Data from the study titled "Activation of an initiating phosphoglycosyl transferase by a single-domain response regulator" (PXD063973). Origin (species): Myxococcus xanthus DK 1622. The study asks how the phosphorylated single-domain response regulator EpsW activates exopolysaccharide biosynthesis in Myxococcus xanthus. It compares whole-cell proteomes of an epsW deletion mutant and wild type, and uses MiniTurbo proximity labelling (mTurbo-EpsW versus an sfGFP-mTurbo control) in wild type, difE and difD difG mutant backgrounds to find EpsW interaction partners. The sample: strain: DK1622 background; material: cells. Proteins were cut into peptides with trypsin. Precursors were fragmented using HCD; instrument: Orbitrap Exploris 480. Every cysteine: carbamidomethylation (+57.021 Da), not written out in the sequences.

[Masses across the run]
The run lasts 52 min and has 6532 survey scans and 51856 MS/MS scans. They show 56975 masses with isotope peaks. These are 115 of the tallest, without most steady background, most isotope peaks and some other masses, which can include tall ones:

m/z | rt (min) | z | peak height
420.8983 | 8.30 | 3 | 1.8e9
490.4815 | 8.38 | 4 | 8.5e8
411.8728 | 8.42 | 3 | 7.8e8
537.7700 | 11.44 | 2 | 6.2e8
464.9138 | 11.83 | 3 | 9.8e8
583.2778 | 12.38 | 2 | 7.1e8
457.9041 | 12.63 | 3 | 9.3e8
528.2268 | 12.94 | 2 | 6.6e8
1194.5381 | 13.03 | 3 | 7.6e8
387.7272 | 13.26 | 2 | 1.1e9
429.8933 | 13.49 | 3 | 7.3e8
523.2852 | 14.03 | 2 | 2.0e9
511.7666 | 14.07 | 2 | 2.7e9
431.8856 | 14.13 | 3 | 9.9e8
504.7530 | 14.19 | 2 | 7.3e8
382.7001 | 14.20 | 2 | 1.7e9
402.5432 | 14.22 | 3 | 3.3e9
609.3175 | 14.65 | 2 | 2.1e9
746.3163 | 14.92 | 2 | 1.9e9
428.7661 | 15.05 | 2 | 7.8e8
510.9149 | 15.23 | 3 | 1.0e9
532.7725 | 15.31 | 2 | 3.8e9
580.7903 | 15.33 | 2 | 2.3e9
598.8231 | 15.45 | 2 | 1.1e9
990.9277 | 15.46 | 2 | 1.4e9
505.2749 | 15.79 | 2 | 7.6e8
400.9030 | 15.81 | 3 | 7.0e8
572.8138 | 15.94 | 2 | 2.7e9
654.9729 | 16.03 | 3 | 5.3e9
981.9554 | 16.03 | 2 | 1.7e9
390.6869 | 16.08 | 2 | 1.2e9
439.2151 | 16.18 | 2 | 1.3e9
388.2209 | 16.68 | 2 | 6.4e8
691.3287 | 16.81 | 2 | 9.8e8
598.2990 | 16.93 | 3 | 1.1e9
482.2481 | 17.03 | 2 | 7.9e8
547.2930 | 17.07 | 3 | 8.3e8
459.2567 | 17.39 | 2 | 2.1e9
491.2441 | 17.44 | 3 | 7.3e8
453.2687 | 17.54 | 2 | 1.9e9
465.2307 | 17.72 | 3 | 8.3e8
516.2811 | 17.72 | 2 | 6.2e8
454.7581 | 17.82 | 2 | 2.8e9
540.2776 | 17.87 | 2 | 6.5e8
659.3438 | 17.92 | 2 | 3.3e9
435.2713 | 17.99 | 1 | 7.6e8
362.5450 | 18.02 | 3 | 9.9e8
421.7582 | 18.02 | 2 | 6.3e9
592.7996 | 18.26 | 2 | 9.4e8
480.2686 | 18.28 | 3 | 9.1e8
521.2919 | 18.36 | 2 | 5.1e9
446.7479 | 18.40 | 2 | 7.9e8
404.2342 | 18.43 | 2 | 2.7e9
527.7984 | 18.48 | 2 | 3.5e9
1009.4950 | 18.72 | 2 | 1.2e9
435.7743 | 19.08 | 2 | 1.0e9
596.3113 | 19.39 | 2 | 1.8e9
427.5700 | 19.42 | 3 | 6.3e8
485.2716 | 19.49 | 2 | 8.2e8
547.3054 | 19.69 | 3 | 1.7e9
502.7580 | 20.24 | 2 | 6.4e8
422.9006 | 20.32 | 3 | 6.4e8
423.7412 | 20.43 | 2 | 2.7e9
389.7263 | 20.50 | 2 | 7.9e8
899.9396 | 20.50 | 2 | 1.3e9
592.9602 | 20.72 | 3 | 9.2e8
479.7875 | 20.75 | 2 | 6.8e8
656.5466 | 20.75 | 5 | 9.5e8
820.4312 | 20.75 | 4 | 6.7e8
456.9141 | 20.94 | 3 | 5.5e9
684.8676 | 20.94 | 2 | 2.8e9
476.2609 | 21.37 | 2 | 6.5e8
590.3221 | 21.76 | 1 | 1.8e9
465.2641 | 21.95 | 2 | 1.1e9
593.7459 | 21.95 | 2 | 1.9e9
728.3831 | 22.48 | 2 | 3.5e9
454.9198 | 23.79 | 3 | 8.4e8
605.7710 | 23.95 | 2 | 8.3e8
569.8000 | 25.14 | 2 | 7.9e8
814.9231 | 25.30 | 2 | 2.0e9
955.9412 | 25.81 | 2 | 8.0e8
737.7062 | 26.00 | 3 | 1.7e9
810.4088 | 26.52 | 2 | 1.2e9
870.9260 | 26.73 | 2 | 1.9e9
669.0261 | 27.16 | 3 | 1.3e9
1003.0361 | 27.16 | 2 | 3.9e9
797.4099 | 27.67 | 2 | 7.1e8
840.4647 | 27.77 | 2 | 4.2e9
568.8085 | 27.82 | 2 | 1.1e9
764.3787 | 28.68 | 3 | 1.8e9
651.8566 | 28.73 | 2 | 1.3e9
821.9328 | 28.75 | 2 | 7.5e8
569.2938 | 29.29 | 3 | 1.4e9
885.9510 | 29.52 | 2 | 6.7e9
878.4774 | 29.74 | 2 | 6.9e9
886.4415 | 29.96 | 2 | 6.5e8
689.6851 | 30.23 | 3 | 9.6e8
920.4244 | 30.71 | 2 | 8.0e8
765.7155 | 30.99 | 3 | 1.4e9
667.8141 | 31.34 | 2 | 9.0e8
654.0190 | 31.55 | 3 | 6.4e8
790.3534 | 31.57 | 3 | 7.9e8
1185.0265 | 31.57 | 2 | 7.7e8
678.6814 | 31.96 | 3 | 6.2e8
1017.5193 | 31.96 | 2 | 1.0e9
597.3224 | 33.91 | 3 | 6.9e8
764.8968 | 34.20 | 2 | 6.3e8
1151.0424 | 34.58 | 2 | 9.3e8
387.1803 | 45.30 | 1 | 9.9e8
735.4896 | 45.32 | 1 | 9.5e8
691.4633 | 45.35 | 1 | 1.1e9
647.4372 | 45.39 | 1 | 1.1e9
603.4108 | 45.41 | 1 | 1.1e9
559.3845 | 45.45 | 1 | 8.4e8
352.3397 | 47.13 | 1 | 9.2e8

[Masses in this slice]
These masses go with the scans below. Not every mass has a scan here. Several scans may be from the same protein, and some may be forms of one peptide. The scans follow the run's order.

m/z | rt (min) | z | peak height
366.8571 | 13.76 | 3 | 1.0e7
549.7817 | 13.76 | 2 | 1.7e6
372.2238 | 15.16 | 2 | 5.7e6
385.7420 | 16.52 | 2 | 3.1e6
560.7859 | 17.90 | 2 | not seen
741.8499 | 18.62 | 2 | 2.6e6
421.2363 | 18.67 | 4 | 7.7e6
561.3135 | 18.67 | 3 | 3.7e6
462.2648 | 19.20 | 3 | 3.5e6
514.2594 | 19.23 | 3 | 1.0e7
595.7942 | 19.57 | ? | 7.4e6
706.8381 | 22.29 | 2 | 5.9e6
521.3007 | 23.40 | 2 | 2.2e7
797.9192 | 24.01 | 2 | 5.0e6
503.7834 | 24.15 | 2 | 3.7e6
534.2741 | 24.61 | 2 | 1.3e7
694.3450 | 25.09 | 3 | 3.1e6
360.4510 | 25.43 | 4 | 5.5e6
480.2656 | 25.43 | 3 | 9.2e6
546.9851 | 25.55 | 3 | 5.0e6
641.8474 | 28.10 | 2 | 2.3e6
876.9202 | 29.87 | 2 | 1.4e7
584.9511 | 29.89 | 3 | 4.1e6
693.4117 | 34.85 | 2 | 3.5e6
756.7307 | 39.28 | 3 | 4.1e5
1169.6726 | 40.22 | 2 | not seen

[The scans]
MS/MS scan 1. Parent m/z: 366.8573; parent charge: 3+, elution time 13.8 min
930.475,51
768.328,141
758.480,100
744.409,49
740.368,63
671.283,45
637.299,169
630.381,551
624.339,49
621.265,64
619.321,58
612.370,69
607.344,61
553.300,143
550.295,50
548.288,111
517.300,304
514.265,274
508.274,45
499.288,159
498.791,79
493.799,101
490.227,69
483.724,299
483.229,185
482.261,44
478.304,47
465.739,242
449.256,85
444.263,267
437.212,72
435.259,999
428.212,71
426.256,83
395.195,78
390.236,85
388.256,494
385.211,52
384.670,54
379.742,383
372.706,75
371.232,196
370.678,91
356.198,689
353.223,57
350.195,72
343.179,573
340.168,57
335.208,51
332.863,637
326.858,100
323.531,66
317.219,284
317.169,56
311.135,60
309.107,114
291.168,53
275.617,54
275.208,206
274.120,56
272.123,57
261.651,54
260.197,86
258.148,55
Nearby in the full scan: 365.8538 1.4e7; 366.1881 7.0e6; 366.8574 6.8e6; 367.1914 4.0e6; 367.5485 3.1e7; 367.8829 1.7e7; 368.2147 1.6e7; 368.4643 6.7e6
Peak assignments: 260.197 is y2 +LK, 478.304 is y4 +AF, 607.344 is y5 +E, 744.409 is y6 +H, 372.706 is y6^2+, 930.475 is y8 +GE, 465.739 is y8^2+, 514.265 is y9^2+ +P, 343.179 is y9^3+, 621.265 is b6, 311.135 is b6^2+, 390.236 is y3-NH3
Peptide candidates:
- APGEHEAFLK, fairly confident, 90%
Protein: Type I restriction enzyme R protein N-terminal domain-containing protein (MXAN_6798, Q1CXF8)
Apparently also in the isolation window: NVEKLEAAVK, charge 3, m/z 367.55; its peaks: 317.219 is y3, 388.256 is y4, 517.300 is y5, 630.381 is y6, 758.480 is y7

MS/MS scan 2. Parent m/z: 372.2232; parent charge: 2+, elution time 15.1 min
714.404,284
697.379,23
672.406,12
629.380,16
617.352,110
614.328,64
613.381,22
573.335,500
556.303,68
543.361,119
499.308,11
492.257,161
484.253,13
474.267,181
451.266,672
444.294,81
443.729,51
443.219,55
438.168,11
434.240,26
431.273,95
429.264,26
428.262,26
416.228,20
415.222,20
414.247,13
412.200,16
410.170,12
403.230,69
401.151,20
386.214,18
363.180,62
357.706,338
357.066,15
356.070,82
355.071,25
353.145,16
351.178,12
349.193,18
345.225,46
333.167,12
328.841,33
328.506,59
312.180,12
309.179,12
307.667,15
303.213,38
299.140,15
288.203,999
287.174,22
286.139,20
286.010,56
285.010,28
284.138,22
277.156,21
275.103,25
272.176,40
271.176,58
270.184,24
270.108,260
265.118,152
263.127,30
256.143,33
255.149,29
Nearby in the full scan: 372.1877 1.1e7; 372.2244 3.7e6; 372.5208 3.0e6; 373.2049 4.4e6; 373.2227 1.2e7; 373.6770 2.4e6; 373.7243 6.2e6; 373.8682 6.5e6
Peak assignments: nothing assigned
Peptide candidates: no reliable match

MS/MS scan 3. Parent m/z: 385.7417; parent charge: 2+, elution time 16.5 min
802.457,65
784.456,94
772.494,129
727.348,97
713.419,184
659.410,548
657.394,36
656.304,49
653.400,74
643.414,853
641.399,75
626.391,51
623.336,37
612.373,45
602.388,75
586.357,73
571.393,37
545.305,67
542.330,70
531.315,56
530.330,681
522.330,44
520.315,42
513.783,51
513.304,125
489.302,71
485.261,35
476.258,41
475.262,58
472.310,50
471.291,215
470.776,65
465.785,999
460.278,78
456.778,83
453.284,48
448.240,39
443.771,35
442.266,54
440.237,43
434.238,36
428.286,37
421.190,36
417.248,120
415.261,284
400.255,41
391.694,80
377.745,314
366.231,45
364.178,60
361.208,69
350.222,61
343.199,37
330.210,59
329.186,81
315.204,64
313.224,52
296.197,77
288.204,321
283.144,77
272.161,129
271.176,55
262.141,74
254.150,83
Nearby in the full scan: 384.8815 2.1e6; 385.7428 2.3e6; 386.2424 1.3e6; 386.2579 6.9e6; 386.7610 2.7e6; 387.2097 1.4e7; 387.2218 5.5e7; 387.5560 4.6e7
Peak assignments: 315.204 is y3 +KAP, 428.286 is y4 +L, 586.357 is y6 +SA, 657.394 is y7 +A, 272.161 is b3 +LAS, 343.199 is b4 +A, 254.150 is b3-H2O
Peptide candidates:
- LASALKAP, leaning, 75%
Protein: Type I restriction enzyme R protein N-terminal domain-containing protein (MXAN_6798, Q1CXF8), if the peptide is right

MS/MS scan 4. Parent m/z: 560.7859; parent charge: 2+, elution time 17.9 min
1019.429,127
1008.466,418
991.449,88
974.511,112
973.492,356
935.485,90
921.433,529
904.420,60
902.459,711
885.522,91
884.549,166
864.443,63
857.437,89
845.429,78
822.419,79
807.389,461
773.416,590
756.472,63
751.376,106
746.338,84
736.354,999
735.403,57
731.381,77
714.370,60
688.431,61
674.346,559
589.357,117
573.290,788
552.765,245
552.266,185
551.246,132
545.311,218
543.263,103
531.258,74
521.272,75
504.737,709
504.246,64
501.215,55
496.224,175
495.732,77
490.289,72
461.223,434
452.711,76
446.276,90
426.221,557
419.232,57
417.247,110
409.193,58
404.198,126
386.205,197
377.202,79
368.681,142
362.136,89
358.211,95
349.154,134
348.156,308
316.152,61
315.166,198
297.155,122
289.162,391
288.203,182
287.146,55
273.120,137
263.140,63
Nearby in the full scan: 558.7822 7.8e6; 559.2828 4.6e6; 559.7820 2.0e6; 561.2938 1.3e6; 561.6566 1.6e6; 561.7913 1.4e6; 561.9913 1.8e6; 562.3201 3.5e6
Peak assignments: 288.203 is y2 +IR, 417.247 is y3 +E, 674.346 is y5 +EQ, 773.416 is y6 +V, 902.459 is y7 +E, 973.492 is y8 +A, 348.156 is b3 +FAE
Peptide candidates:
- FAEVEQEIR, confident, 99%
Protein: Transcriptional regulator, LysR family (MXAN_1402, Q1DCG4)

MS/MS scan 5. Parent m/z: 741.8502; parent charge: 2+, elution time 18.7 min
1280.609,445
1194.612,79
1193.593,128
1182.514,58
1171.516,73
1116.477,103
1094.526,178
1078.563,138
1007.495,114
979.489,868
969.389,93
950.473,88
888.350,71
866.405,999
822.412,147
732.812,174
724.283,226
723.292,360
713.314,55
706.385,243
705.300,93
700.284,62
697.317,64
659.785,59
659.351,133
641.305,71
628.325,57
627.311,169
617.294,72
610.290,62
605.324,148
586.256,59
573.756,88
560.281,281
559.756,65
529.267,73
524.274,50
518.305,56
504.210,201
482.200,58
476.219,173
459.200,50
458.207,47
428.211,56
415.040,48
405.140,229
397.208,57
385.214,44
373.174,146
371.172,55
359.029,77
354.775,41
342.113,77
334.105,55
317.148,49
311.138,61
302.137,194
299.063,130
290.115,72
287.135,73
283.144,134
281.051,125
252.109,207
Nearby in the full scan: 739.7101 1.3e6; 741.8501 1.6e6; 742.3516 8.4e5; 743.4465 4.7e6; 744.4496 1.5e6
Peak assignments: 605.324 is y6, 706.385 is y7 +T, 866.405 is y8 +C, 979.489 is y9 +I, 1078.563 is y10 +V, 1193.593 is y11 +D, 1280.609 is y12 +S, 290.115 is b3 +AMS, 405.140 is b4 +D, 504.210 is b5 +V, 617.294 is b6 +I, 697.317 is y13-H2O^2+, 476.219 is a5, 302.137 is int SDV, 334.105 is int MSD
Peptide candidates:
- AMSDVICTSSNAVK, confident, 99%
Protein: Quinolinate synthase (nadA, Q1D951)

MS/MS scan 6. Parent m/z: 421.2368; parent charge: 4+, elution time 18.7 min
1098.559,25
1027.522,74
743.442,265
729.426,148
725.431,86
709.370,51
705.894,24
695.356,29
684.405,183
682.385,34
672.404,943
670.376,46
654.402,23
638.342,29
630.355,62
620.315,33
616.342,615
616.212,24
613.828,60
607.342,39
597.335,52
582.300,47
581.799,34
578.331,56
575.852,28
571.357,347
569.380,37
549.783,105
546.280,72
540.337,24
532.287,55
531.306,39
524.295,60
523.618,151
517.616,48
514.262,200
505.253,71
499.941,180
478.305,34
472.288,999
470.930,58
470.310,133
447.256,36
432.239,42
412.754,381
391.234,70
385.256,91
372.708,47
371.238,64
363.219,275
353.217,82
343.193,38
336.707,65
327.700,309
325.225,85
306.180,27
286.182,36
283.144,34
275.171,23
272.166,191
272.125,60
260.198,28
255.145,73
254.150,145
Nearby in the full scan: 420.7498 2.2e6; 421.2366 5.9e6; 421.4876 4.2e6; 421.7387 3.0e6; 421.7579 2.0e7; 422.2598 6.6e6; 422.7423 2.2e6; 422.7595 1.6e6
Against scan 1, the neutral mass is about 583.37 Da heavier. Recurring here: scan 1's y2, y4, y5, y6^2+ and y9^2+.
Peak assignments: 260.198 is y2 +LK, 478.305 is y4 +AF, 607.342 is y5 +E, 372.708 is y6^2+ +H, 1027.522 is y9 +PGE, 514.262 is y9^2+, 1098.559 is y10 +A, 549.783 is y10^2+, 613.828 is y11^2+ +K, 670.376 is y12^2+ +L, 447.256 is y12^3+, 705.894 is y13^2+ +A, 470.930 is y13^3+, 499.941 is y14^3+ +S, 523.618 is y15^3+ +A, 343.193 is b4, 638.342 is b13^2+, 505.253 is y9-H2O^2+, 254.150 is b3-H2O
Peptide candidates:
- LASALKAPGEHEAFLK, confident, 99%
Protein: Type I restriction enzyme R protein N-terminal domain-containing protein (MXAN_6798, Q1CXF8)
Apparently also in the isolation window: VATVSLPR, charge 2, m/z 421.76; its peaks: 385.256 is y3, 472.288 is y4, 571.357 is y5, 672.404 is y6, 743.442 is y7

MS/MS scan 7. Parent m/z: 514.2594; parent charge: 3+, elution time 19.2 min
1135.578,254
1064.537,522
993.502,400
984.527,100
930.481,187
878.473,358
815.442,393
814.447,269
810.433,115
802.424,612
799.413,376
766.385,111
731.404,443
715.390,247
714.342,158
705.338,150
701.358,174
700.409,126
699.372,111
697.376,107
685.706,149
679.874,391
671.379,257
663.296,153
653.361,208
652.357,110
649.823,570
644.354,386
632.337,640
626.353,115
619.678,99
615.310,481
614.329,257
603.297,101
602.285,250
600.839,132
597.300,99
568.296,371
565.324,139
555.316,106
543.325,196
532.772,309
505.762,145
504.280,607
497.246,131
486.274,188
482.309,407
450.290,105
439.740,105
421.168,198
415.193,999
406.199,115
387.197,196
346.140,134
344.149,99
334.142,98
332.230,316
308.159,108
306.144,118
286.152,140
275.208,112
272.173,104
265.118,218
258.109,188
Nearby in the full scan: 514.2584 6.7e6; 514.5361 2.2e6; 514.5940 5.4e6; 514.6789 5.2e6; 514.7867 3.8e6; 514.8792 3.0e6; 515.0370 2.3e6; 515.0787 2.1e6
Peak assignments: 275.208 is y2 +KK, 332.230 is y3 +G, 504.280 is y5 +GD, 632.337 is y6 +Q, 731.404 is y7 +V, 878.473 is y8 +F, 439.740 is y8^2+, 993.502 is y9 +D, 1064.537 is y10 +A, 532.772 is y10^2+, 1135.578 is y11 +A, 568.296 is y11^2+, 649.823 is y12^2+ +Y, 714.342 is y13^2+ +E, 406.199 is b3 +LEY, 663.296 is b6 +AAD, 614.329 is y6-H2O, 615.310 is y6-NH3, 308.159 is y6-NH3^2+, 705.338 is y13-H2O^2+, 258.109 is int AAD, 306.144 is int YAA, 334.142 is int ADF
Peptide candidates:
- LEYAADFVQGDGKK, confident, 99%
Protein: Type I restriction enzyme R protein N-terminal domain-containing protein (MXAN_6798, Q1CXF8)

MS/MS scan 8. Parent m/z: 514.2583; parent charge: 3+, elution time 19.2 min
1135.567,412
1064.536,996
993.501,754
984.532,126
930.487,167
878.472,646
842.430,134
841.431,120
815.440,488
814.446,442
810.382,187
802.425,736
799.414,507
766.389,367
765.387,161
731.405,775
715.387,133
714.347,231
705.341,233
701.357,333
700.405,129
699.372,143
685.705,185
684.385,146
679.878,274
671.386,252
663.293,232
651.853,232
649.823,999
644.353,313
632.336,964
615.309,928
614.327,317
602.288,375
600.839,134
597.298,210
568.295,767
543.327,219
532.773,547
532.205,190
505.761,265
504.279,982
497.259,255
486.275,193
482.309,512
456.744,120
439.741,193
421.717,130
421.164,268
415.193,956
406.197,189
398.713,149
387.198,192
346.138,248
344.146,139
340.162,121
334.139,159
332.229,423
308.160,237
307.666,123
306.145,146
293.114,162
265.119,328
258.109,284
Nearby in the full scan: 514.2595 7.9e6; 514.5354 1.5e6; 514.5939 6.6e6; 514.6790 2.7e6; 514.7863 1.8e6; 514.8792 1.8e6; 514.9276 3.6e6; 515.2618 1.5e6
Same precursor as scan 7 and at about the same time. Recurring here: that scan's y8^2+, y9, y10, y10^2+, y11, y11^2+, y12^2+ and y13^2+.
Peak assignments: 332.229 is y3 +GKK, 504.279 is y5 +GD, 632.336 is y6 +Q, 731.405 is y7 +V, 878.472 is y8 +F, 439.741 is y8^2+, 993.501 is y9 +D, 497.259 is y9^2+, 1064.536 is y10 +A, 532.773 is y10^2+, 1135.567 is y11 +A, 568.295 is y11^2+, 649.823 is y12^2+ +Y, 714.347 is y13^2+ +E, 406.197 is b3 +LEY, 663.293 is b6 +AAD, 614.327 is y6-H2O, 615.309 is y6-NH3, 307.666 is y6-H2O^2+, 308.160 is y6-NH3^2+, 705.341 is y13-H2O^2+, 258.109 is int AAD, 265.119 is int EY-CO, 293.114 is int EY, 306.145 is int YAA, 334.139 is int ADF
Peptide candidates:
- LEYAADFVQGDGKK, confident, 99%
Protein: Type I restriction enzyme R protein N-terminal domain-containing protein (MXAN_6798, Q1CXF8)

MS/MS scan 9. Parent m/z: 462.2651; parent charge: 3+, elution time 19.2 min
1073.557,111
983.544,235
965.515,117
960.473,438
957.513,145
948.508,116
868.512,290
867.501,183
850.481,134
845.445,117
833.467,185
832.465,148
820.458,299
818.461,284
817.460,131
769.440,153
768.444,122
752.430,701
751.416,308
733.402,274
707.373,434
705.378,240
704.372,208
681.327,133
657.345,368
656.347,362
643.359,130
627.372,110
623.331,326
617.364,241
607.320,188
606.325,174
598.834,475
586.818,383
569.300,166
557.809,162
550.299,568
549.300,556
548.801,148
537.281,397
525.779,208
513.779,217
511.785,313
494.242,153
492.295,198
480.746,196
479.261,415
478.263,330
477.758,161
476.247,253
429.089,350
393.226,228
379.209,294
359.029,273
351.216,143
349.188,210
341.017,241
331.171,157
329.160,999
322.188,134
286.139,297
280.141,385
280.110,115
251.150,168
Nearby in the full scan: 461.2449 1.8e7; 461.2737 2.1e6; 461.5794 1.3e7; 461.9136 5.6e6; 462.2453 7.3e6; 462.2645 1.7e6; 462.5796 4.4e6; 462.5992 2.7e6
Peak assignments: 845.445 is y7, 960.473 is y8 +D, 480.746 is y8^2+, 1073.557 is y9 +I, 537.281 is y9^2+, 586.818 is y10^2+ +V, 643.359 is y11^2+ +L
Peptide candidates:
- VLVIDDEANLRK, fairly confident, 90%
Protein: Sigma-54 dependent DNA-binding response regulator (MXAN_3555, Q1D6H5)

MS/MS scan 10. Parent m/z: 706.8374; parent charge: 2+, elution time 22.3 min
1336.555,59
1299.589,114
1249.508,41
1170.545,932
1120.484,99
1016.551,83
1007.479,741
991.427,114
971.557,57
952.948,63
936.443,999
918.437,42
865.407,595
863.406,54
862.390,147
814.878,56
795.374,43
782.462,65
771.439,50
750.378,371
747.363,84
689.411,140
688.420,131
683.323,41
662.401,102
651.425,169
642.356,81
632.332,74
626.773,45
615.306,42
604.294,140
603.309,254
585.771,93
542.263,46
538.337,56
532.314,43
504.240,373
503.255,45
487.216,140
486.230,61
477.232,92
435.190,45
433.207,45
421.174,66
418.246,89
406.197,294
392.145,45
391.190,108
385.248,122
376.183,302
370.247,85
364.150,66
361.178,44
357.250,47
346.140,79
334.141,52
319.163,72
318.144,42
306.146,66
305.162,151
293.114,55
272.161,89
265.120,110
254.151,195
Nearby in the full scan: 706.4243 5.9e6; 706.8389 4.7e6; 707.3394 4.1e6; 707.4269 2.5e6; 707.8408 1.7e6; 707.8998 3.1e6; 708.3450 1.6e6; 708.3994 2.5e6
Relative to scan 8, this peptide measures about 128.09 Da lighter. Recurring here: scan 8's b3. Moved by the same mass: that scan's y5 to 376.183 (y4 here), y6 to 504.240 (y5 here), y7 to 603.309 (y6 here), y8 to 750.378 (y7 here), y9 to 865.407 (y8 here).
Peak assignments: 319.163 is y3 +DGK, 376.183 is y4 +G, 504.240 is y5 +Q, 603.309 is y6 +V, 750.378 is y7 +F, 865.407 is y8 +D, 433.207 is y8^2+, 936.443 is y9 +A, 1007.479 is y10 +A, 1170.545 is y11 +Y, 585.771 is y11^2+, 1299.589 is y12 +E, 406.197 is b3 +LEY, 477.232 is b4 +A, 486.230 is y5-H2O, 487.216 is y5-NH3, 918.437 is y9-H2O, 265.120 is int EY-CO, 293.114 is int EY, 306.146 is int YAA, 334.141 is int ADF, 346.140 is int EYA-H2O, 364.150 is int EYA, 421.174 is int YAAD, 435.190 is int EYAA
Peptide candidates:
- LEYAADFVQGDGK, confident, 99%
Protein: Type I restriction enzyme R protein N-terminal domain-containing protein (MXAN_6798, Q1CXF8)
Apparently also in the isolation window: AGKLPALMSEEEDDQLSER, charge 3, m/z 706.67; its peaks: 370.247 is b4, 391.190 is y3, 538.337 is b6, 632.332 is y5, 747.363 is y6, 782.462 is b8, 862.390 is y7, 991.427 is y8, 1336.555 is y11

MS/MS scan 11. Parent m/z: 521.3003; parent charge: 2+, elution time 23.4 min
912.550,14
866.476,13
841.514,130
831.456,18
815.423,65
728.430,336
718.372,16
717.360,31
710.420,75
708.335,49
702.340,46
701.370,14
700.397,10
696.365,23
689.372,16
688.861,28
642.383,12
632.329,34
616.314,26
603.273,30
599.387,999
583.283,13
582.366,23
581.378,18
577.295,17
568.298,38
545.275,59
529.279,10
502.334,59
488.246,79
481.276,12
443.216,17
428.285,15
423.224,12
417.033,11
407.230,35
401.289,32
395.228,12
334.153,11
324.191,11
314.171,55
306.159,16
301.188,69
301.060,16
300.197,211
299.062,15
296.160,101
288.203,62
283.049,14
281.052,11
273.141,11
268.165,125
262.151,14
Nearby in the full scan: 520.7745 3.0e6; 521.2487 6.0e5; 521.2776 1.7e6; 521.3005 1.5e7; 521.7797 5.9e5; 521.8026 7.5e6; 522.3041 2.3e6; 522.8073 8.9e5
Peak assignments: 288.203 is y2 +LR, 401.289 is y3 +L, 502.334 is y4 +T, 599.387 is y5 +P, 300.197 is y5^2+, 728.430 is y6 +E, 841.514 is y7 +I, 912.550 is y8 +A, 314.171 is b3 +EAI, 443.216 is b4 +E, 581.378 is y5-H2O, 582.366 is y5-NH3, 710.420 is y6-H2O, 296.160 is b3-H2O
Peptide candidates:
- EAIEPTLLR, confident, 99%
Protein: Type I restriction enzyme R protein N-terminal domain-containing protein (MXAN_6798, Q1CXF8)

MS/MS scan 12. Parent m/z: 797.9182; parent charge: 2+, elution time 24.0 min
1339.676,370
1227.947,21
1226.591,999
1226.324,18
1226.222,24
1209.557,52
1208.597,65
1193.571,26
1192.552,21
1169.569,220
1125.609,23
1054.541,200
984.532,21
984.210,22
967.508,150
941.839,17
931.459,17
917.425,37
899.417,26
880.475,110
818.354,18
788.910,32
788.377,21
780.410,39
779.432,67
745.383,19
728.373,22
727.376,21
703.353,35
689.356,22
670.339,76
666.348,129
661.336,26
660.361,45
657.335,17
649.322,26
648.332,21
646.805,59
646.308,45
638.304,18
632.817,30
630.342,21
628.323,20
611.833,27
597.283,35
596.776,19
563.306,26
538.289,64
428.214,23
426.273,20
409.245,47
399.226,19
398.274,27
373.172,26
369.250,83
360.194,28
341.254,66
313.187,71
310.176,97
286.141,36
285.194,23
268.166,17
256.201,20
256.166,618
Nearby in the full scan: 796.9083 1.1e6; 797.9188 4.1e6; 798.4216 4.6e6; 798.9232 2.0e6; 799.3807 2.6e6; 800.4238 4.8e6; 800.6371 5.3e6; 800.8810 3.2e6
Peak assignments: 310.176 is y2 +YK, 409.245 is y3 +V, 538.289 is y4 +E, 666.348 is y5 +Q, 779.432 is y6 +I, 880.475 is y7 +T, 967.508 is y8 +S, 1054.541 is y9 +S, 1169.569 is y10 +D, 1226.591 is y11 +G, 1339.676 is y12 +I, 670.339 is y12^2+, 256.166 is b3 +AAI, 369.250 is b4 +I, 426.273 is b5 +G, 628.323 is b7 +DS, 648.332 is y5-H2O, 649.322 is y5-NH3, 1209.557 is y11-NH3, 661.336 is y12-H2O^2+, 341.254 is a4, 398.274 is a5, 788.910 is precursor-H2O^2+, 286.141 is int IGD, 373.172 is int IGDS, 399.226 is int IIGD
Peptide candidates:
- AAIIGDSSTIQEVYK, confident, 99%
Protein: Sigma-54 dependent DNA-binding response regulator (MXAN_3555, Q1D6H5)

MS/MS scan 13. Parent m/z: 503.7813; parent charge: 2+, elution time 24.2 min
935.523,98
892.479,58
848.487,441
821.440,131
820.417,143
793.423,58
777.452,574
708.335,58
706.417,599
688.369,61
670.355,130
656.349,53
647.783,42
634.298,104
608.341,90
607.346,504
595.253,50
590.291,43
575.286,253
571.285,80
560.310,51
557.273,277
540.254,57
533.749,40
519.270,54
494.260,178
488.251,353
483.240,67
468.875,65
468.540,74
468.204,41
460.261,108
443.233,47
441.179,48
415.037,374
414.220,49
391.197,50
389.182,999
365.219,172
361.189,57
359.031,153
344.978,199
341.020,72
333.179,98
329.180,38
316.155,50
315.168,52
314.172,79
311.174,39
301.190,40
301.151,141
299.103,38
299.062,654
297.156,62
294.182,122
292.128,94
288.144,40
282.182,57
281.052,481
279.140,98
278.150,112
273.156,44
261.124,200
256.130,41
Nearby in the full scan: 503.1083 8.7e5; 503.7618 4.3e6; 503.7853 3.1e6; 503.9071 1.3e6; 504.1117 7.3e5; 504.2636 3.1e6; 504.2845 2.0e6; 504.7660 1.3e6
Peak assignments: 294.182 is y2 +FK, 365.219 is y3 +A, 494.260 is y4 +E, 607.346 is y5 +L, 706.417 is y6 +V, 777.452 is y7 +A, 848.487 is y8 +A, 935.523 is y9 +S, 301.151 is b4, 273.156 is a4, 314.172 is int LEA, 329.180 is int SAAV
Peptide candidates:
- ASAAVLEAFK, confident, 99%
Protein: Transcriptional regulator, LysR family (MXAN_1402, Q1DCG4)

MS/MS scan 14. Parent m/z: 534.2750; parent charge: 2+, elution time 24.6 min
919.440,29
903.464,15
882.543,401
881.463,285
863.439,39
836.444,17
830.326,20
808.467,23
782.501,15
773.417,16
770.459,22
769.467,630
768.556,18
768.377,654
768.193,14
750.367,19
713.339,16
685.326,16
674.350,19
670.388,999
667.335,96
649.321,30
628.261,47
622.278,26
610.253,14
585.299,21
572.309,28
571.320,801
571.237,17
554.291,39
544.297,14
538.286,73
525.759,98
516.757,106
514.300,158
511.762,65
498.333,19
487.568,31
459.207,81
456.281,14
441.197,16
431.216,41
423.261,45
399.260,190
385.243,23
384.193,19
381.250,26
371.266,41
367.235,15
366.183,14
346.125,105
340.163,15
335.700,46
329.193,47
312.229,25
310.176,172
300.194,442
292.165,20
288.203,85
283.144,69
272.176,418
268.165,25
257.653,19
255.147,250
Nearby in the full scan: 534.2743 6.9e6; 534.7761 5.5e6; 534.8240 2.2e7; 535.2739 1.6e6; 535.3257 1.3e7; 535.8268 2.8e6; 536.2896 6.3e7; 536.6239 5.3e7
Peak assignments: 310.176 is y2 +YK, 423.261 is y3 +I, 538.286 is y4 +D, 667.335 is y5 +E, 768.377 is y6 +T, 881.463 is y7 +L, 292.165 is y2-H2O, 649.321 is y5-H2O, 750.367 is y6-H2O, 272.176 is a2, 525.759 is precursor-NH3^2+, 346.125 is int TED, 459.207 is int LTED
Peptide candidates:
- WLTEDIYK, confident, 99%
Protein: Type I restriction enzyme R protein N-terminal domain-containing protein (MXAN_6798, Q1CXF8)
Apparently also in the isolation window: SVIVVGPELR, charge 2, m/z 534.83; its peaks: 288.203 is y2, 300.194 is b3, 399.260 is b4, 498.333 is b5, 514.300 is y4, 571.320 is y5, 670.388 is y6, 882.543 is y8

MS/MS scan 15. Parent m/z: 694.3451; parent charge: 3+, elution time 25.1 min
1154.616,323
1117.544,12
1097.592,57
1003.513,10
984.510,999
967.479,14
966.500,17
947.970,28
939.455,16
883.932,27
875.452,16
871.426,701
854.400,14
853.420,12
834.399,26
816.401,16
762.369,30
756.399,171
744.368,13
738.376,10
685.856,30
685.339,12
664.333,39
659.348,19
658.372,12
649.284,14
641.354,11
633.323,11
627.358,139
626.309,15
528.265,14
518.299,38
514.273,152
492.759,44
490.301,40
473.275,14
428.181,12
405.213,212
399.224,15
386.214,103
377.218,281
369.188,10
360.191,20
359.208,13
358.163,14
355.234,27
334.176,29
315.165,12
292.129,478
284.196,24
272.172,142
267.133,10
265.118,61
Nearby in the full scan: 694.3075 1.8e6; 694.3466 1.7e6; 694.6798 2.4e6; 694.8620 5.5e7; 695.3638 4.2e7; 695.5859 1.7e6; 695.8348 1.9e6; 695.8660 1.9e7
Peak assignments: 658.372 is y6, 834.399 is y14^2+, 883.932 is y15^2+ +V, 947.970 is y16^2+ +Q, 315.165 is b3 +SVQ, 641.354 is y6-NH3, 939.455 is y16-NH3^2+
Peptide candidates:
- SVQVEEDRFGFEPEITAK, tentative, 60%
Protein: Glycosyl transferase, group 2 family protein (MXAN_6784, Q1CXH2), if the peptide is right
Apparently also in the isolation window: AYGIIDEIQNPR, charge 2, m/z 694.86; its peaks: 272.172 is y2, 292.129 is b3, 386.214 is y3, 405.213 is b4, 514.273 is y4, 518.299 is b5, 627.358 is y5, 633.323 is b6, 756.399 is y6, 762.369 is b7, 871.426 is y7, 875.452 is b8, 984.510 is y8, 1003.513 is b9, 1097.592 is y9, 1117.544 is b10, 1154.616 is y10

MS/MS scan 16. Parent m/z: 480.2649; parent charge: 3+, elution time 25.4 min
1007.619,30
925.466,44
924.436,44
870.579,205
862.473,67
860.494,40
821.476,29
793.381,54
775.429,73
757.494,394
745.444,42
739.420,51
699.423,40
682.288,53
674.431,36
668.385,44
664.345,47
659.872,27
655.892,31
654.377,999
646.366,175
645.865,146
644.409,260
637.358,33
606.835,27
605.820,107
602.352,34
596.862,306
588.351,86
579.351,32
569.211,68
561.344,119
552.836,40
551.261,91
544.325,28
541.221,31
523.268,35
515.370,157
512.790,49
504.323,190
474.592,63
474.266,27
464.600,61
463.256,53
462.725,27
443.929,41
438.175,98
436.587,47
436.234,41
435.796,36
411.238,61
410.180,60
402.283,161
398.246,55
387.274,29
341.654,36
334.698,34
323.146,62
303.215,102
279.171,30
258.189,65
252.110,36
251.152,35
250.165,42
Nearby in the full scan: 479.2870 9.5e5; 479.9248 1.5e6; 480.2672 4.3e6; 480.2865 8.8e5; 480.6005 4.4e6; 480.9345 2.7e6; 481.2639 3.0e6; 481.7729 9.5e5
Peak assignments: 303.215 is y2 +KR, 402.283 is y3 +V, 515.370 is y4 +L, 258.189 is y4^2+, 644.409 is y5 +E, 757.494 is y6 +L, 870.579 is y7 +L, 435.796 is y7^2+, 504.323 is y8^2+ +H, 561.344 is y9^2+ +N, 596.862 is y10^2+ +A, 398.246 is y10^3+, 654.377 is y11^2+ +D, 436.587 is y11^3+, 569.211 is b5, 682.288 is b6 +L, 341.654 is b6^2+, 924.436 is b8 +LE, 462.725 is b8^2+, 552.836 is y9-NH3^2+, 588.351 is y10-NH3^2+, 645.865 is y11-NH3^2+, 541.221 is a5, 474.266 is precursor-H2O^3+, 474.592 is precursor-NH3^3+, 251.152 is int HL, 252.110 is int NH, 323.146 is int ANH, 436.234 is int ANHL, 438.175 is int DANH, 646.366 is y11-NH3^2+ iso1
Peptide candidates:
- MDANHLLELVKR, confident, 99%
Protein: Type I restriction enzyme R protein N-terminal domain-containing protein (MXAN_6798, Q1CXF8)

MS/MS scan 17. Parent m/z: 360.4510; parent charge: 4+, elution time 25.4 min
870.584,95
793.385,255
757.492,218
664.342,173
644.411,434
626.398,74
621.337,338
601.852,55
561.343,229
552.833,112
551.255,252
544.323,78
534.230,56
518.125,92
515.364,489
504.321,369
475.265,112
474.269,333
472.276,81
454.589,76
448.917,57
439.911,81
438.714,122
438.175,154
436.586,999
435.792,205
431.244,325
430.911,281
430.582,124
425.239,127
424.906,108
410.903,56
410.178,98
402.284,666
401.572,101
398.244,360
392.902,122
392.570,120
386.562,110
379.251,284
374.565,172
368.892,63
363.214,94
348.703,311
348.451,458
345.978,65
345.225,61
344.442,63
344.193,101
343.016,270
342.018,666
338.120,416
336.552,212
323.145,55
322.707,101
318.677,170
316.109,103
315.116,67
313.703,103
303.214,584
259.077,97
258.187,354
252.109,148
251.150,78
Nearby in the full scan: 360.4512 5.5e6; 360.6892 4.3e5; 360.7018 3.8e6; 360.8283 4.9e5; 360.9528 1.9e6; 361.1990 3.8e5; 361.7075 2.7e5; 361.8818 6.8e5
Same neutral mass as scan 16, at another charge and at about the same time. Recurring here: scan 16's y5, y6, y7, y7^2+, y8^2+, y9^2+, y10^3+ and y11^3+.
Peak assignments: 303.214 is y2 +KR, 402.284 is y3 +V, 515.364 is y4 +L, 258.187 is y4^2+, 644.411 is y5 +E, 322.707 is y5^2+, 757.492 is y6 +L, 379.251 is y6^2+, 870.584 is y7 +L, 435.792 is y7^2+, 504.321 is y8^2+ +H, 336.552 is y8^3+, 561.343 is y9^2+ +N, 374.565 is y9^3+, 398.244 is y10^3+ +A, 436.586 is y11^3+ +D, 626.398 is y5-H2O, 313.703 is y5-H2O^2+, 552.833 is y9-NH3^2+, 251.150 is int HL, 252.109 is int NH, 323.145 is int ANH, 438.175 is int DANH
Peptide candidates:
- MDANHLLELVKR, confident, 99%
Protein: Type I restriction enzyme R protein N-terminal domain-containing protein (MXAN_6798, Q1CXF8)

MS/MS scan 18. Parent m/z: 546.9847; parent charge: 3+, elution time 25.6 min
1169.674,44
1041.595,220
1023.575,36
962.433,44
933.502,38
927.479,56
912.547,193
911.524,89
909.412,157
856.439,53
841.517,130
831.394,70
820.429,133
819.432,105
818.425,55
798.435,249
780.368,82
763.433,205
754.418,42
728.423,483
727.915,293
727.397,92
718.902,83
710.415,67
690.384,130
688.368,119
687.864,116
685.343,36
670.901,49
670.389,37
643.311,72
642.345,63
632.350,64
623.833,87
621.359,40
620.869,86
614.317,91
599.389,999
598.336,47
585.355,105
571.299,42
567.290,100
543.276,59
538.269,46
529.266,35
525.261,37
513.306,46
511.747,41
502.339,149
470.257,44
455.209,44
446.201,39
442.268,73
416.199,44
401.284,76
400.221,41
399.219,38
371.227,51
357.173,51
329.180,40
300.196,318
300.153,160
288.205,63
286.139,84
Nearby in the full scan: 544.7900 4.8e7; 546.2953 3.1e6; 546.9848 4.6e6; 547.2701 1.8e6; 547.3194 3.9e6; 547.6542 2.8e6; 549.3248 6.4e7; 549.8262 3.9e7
Compared with scan 11, the neutral mass is about 597.35 Da heavier. Recurring here: scan 11's y2, y3, y4, y5, y5^2+, y6, y7 and y8. Moved by the same mass: scan 11's b3 to 911.524 (b9 here).
Peak assignments: 288.205 is y2 +LR, 401.284 is y3 +L, 502.339 is y4 +T, 599.389 is y5 +P, 300.196 is y5^2+, 728.423 is y6 +E, 841.517 is y7 +I, 912.547 is y8 +A, 1041.595 is y9 +E, 1169.674 is y10 +K, 585.355 is y10^2+, 620.869 is y11^2+ +A, 670.389 is y12^2+ +V, 727.915 is y13^2+ +D, 763.433 is y14^2+ +A, 300.153 is b3 +LAD, 399.219 is b4 +V, 470.257 is b5 +A, 727.397 is b7 +KE, 798.435 is b8 +A, 911.524 is b9 +I, 710.415 is y6-H2O, 1023.575 is y9-H2O, 718.902 is y13-H2O^2+, 754.418 is y14-H2O^2+, 371.227 is a4, 442.268 is a5, 286.139 is int ADV, 329.180 is int AKE, 400.221 is int AKEA
Peptide candidates:
- LADVAKEAIEPTLLR, confident, 99%
Protein: Type I restriction enzyme R protein N-terminal domain-containing protein (MXAN_6798, Q1CXF8)

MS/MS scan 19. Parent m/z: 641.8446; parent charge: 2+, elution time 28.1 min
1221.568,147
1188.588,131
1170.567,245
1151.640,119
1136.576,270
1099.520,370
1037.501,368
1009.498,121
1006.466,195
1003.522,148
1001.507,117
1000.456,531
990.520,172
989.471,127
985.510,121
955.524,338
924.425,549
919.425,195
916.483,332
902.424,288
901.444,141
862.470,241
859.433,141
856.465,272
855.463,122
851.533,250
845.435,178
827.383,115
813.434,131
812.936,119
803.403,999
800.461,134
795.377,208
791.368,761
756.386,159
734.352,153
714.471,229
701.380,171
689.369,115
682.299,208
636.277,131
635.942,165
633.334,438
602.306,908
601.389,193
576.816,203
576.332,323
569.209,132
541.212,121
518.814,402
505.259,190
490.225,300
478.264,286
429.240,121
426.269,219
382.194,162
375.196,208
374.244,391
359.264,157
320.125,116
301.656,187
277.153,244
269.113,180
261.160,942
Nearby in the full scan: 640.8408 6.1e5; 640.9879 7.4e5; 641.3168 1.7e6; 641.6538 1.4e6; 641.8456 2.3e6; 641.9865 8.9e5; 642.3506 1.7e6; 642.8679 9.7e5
Compared with scan 16, the neutral mass is about 156.10 Da lighter. Recurring here: that scan's b5, b6 and b8. Moved by the same mass, divided by the ion's charge: that scan's y4 to 359.264 (y3 here), y6 to 601.389 (y5 here), y7 to 714.471 (y6 here), y8^2+ to 426.269 (y7^2+ here), y10^2+ to 518.814 (y9^2+ here).
Peak assignments: 359.264 is y3 +LVK, 601.389 is y5 +LE, 714.471 is y6 +L, 851.533 is y7 +H, 426.269 is y7^2+, 518.814 is y9^2+ +AN, 1151.640 is y10 +D, 576.332 is y10^2+, 569.209 is b5, 682.299 is b6 +L, 795.377 is b7 +L, 924.425 is b8 +E, 1037.501 is b9 +L, 1136.576 is b10 +V, 633.334 is precursor-NH3^2+
Peptide candidates:
- MDANHLLELVK, confident, 99%
Protein: Type I restriction enzyme R protein N-terminal domain-containing protein (MXAN_6798, Q1CXF8)
Apparently also in the isolation window: IAVDELGEFYK, charge 2, m/z 642.33; its peaks: 756.386 is y6, 1000.456 is y8, 1099.520 is y9, 1170.567 is y10

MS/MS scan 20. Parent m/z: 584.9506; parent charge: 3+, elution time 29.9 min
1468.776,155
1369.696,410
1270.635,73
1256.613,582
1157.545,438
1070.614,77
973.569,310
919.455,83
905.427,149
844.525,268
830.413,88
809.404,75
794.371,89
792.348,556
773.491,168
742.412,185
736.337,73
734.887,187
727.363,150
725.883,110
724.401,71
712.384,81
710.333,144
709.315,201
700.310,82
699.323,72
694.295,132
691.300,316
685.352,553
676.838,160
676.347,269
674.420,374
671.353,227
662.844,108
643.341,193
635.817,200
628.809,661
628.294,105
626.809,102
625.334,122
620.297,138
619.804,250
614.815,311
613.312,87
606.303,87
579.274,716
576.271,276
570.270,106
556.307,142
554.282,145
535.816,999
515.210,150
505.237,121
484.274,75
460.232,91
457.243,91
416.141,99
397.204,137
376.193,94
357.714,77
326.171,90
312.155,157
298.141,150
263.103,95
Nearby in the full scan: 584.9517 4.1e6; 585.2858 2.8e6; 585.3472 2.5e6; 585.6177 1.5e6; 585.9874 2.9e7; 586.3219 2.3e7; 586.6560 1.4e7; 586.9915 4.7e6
Peak assignments: 376.193 is y3 +NSR, 505.237 is y4 +E, 576.271 is y5 +A, 691.300 is y6 +D, 792.348 is y7 +T, 905.427 is y8 +I, 830.413 is b8-H2O, 579.274 is precursor-NH3^3+
Peptide candidates:
- EAFNATTLITDAENSR, fairly confident, 90%
Protein: Type I restriction enzyme R protein N-terminal domain-containing protein (MXAN_6798, Q1CXF8)
Apparently also in the isolation window: VPEAVSVLLSR, charge 2, m/z 585.35; its peaks: 326.171 is b3, 397.204 is b4, 674.420 is y6, 773.491 is y7, 844.525 is y8, 973.569 is y9, 1070.614 is y10

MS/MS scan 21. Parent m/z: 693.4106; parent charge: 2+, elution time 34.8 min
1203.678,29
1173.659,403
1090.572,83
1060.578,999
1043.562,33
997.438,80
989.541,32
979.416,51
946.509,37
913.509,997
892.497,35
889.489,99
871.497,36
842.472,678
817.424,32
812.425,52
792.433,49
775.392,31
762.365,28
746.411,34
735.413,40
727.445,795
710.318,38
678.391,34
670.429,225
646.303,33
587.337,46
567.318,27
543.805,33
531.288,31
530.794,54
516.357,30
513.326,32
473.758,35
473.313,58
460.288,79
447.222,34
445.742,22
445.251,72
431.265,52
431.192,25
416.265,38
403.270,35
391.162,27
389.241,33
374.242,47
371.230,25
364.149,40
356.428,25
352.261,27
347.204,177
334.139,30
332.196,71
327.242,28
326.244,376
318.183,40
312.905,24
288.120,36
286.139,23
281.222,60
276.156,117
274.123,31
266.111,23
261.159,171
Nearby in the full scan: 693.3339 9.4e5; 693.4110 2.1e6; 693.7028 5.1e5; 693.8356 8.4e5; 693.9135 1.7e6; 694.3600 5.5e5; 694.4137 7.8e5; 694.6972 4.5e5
Peak assignments: 347.204 is y3 +TAR, 460.288 is y4 +I, 670.429 is y6 +PL, 727.445 is y7 +G, 842.472 is y8 +D, 913.509 is y9 +A, 1060.578 is y10 +F, 530.794 is y10^2+, 1173.659 is y11 +L, 587.337 is y11^2+, 326.244 is b3 +VLL, 473.313 is b4 +F, 1043.562 is y10-NH3, 261.159 is int LF, 332.196 is int LFA, 334.139 is int FAD, 374.242 is int LLF, 391.162 is int FADG, 447.222 is int LFAD
Peptide candidates:
- VLLFADGPLITAR, confident, 99%
Protein: Sigma-54 dependent DNA-binding response regulator (MXAN_3555, Q1D6H5)

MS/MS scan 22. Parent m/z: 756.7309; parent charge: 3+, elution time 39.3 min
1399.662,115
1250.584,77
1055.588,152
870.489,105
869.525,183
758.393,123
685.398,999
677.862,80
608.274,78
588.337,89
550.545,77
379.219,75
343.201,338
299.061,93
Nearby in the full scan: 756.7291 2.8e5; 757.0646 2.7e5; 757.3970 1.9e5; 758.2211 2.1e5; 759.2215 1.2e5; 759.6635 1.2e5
Peak assignments: 588.337 is y5, 685.398 is y6 +P, 343.201 is y6^2+, 869.525 is y8 +LA, 1055.588 is y10 +GE, 1399.662 is b14
Peptide candidates:
- EADGGTLLLDEVGELAPTLQAR, tentative, 60%
Protein: Sigma-54 dependent DNA-binding reponse regulator (MXAN_3811, Q1D5T0), if the peptide is right

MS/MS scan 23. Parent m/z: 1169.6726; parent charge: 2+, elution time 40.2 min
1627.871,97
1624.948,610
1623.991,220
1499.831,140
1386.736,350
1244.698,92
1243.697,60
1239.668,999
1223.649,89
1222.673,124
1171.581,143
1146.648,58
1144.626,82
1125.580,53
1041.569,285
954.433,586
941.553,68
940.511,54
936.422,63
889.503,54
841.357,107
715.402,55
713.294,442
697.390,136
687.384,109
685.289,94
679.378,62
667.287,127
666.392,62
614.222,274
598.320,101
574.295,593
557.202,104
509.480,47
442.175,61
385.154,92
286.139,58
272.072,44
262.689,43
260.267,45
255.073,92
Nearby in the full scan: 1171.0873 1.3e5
Peak assignments: nothing assigned
Peptide candidates: no peptide assigned

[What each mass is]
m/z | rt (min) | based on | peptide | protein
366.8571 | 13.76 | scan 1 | APGEHEAFLK | Type I restriction enzyme R protein N-terminal domain-containing protein (Q1CXF8)
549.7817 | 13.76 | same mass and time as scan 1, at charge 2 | APGEHEAFLK | Type I restriction enzyme R protein N-terminal domain-containing protein (Q1CXF8)
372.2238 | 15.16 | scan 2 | unknown | -
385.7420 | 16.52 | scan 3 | LASALKAP (uncertain) | Type I restriction enzyme R protein N-terminal domain-containing protein (Q1CXF8), if the peptide is right
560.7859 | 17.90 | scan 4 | FAEVEQEIR | Transcriptional regulator, LysR family (Q1DCG4)
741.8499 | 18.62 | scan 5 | AMSDVICTSSNAVK | nadA
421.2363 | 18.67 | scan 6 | LASALKAPGEHEAFLK | Type I restriction enzyme R protein N-terminal domain-containing protein (Q1CXF8)
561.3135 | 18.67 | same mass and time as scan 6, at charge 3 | LASALKAPGEHEAFLK | Type I restriction enzyme R protein N-terminal domain-containing protein (Q1CXF8)
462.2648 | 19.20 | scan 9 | VLVIDDEANLRK | Sigma-54 dependent DNA-binding response regulator (Q1D6H5)
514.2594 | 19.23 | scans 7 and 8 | LEYAADFVQGDGKK | Type I restriction enzyme R protein N-terminal domain-containing protein (Q1CXF8)
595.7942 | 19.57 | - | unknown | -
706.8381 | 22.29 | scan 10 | LEYAADFVQGDGK | Type I restriction enzyme R protein N-terminal domain-containing protein (Q1CXF8)
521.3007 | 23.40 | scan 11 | EAIEPTLLR | Type I restriction enzyme R protein N-terminal domain-containing protein (Q1CXF8)
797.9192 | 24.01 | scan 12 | AAIIGDSSTIQEVYK | Sigma-54 dependent DNA-binding response regulator (Q1D6H5)
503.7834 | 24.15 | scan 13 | ASAAVLEAFK | Transcriptional regulator, LysR family (Q1DCG4)
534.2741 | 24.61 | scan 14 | WLTEDIYK | Type I restriction enzyme R protein N-terminal domain-containing protein (Q1CXF8)
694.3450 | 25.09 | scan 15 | SVQVEEDRFGFEPEITAK (uncertain) | Glycosyl transferase, group 2 family protein (Q1CXH2), if the peptide is right
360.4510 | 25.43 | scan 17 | MDANHLLELVKR | Type I restriction enzyme R protein N-terminal domain-containing protein (Q1CXF8)
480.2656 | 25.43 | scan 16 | MDANHLLELVKR | Type I restriction enzyme R protein N-terminal domain-containing protein (Q1CXF8)
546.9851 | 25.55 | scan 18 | LADVAKEAIEPTLLR | Type I restriction enzyme R protein N-terminal domain-containing protein (Q1CXF8)
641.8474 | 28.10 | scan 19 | MDANHLLELVK | Type I restriction enzyme R protein N-terminal domain-containing protein (Q1CXF8)
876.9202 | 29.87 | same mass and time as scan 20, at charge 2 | EAFNATTLITDAENSR | Type I restriction enzyme R protein N-terminal domain-containing protein (Q1CXF8)
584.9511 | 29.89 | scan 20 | EAFNATTLITDAENSR | Type I restriction enzyme R protein N-terminal domain-containing protein (Q1CXF8)
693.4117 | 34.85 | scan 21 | VLLFADGPLITAR | Sigma-54 dependent DNA-binding response regulator (Q1D6H5)
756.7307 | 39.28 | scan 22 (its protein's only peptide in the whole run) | EADGGTLLLDEVGELAPTLQAR (uncertain) | Sigma-54 dependent DNA-binding reponse regulator (Q1D5T0), if the peptide is right (rests on one peptide)
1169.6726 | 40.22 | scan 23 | unknown | -

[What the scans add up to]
- Scans 1, 6, 7, 8, 10, 11, 14, 16, 17, 18, 19 and 20: 10 peptides of Type I restriction enzyme R protein N-terminal domain-containing protein (MXAN_6798, Q1CXF8). These scans cover residues 1-12, 50-63, 163-178, 187-210 and 221-235 of its 430 residues. Scan 3 may belong here too.
- Scans 4 and 13: 2 peptides of Transcriptional regulator, LysR family (MXAN_1402, Q1DCG4). These scans cover residues 75-83 and 281-290 of its 302 residues.
- Scans 9, 12 and 21: 3 peptides of Sigma-54 dependent DNA-binding response regulator (MXAN_3555, Q1D6H5). These scans cover residues 4-15, 135-149 and 364-376 of its 474 residues.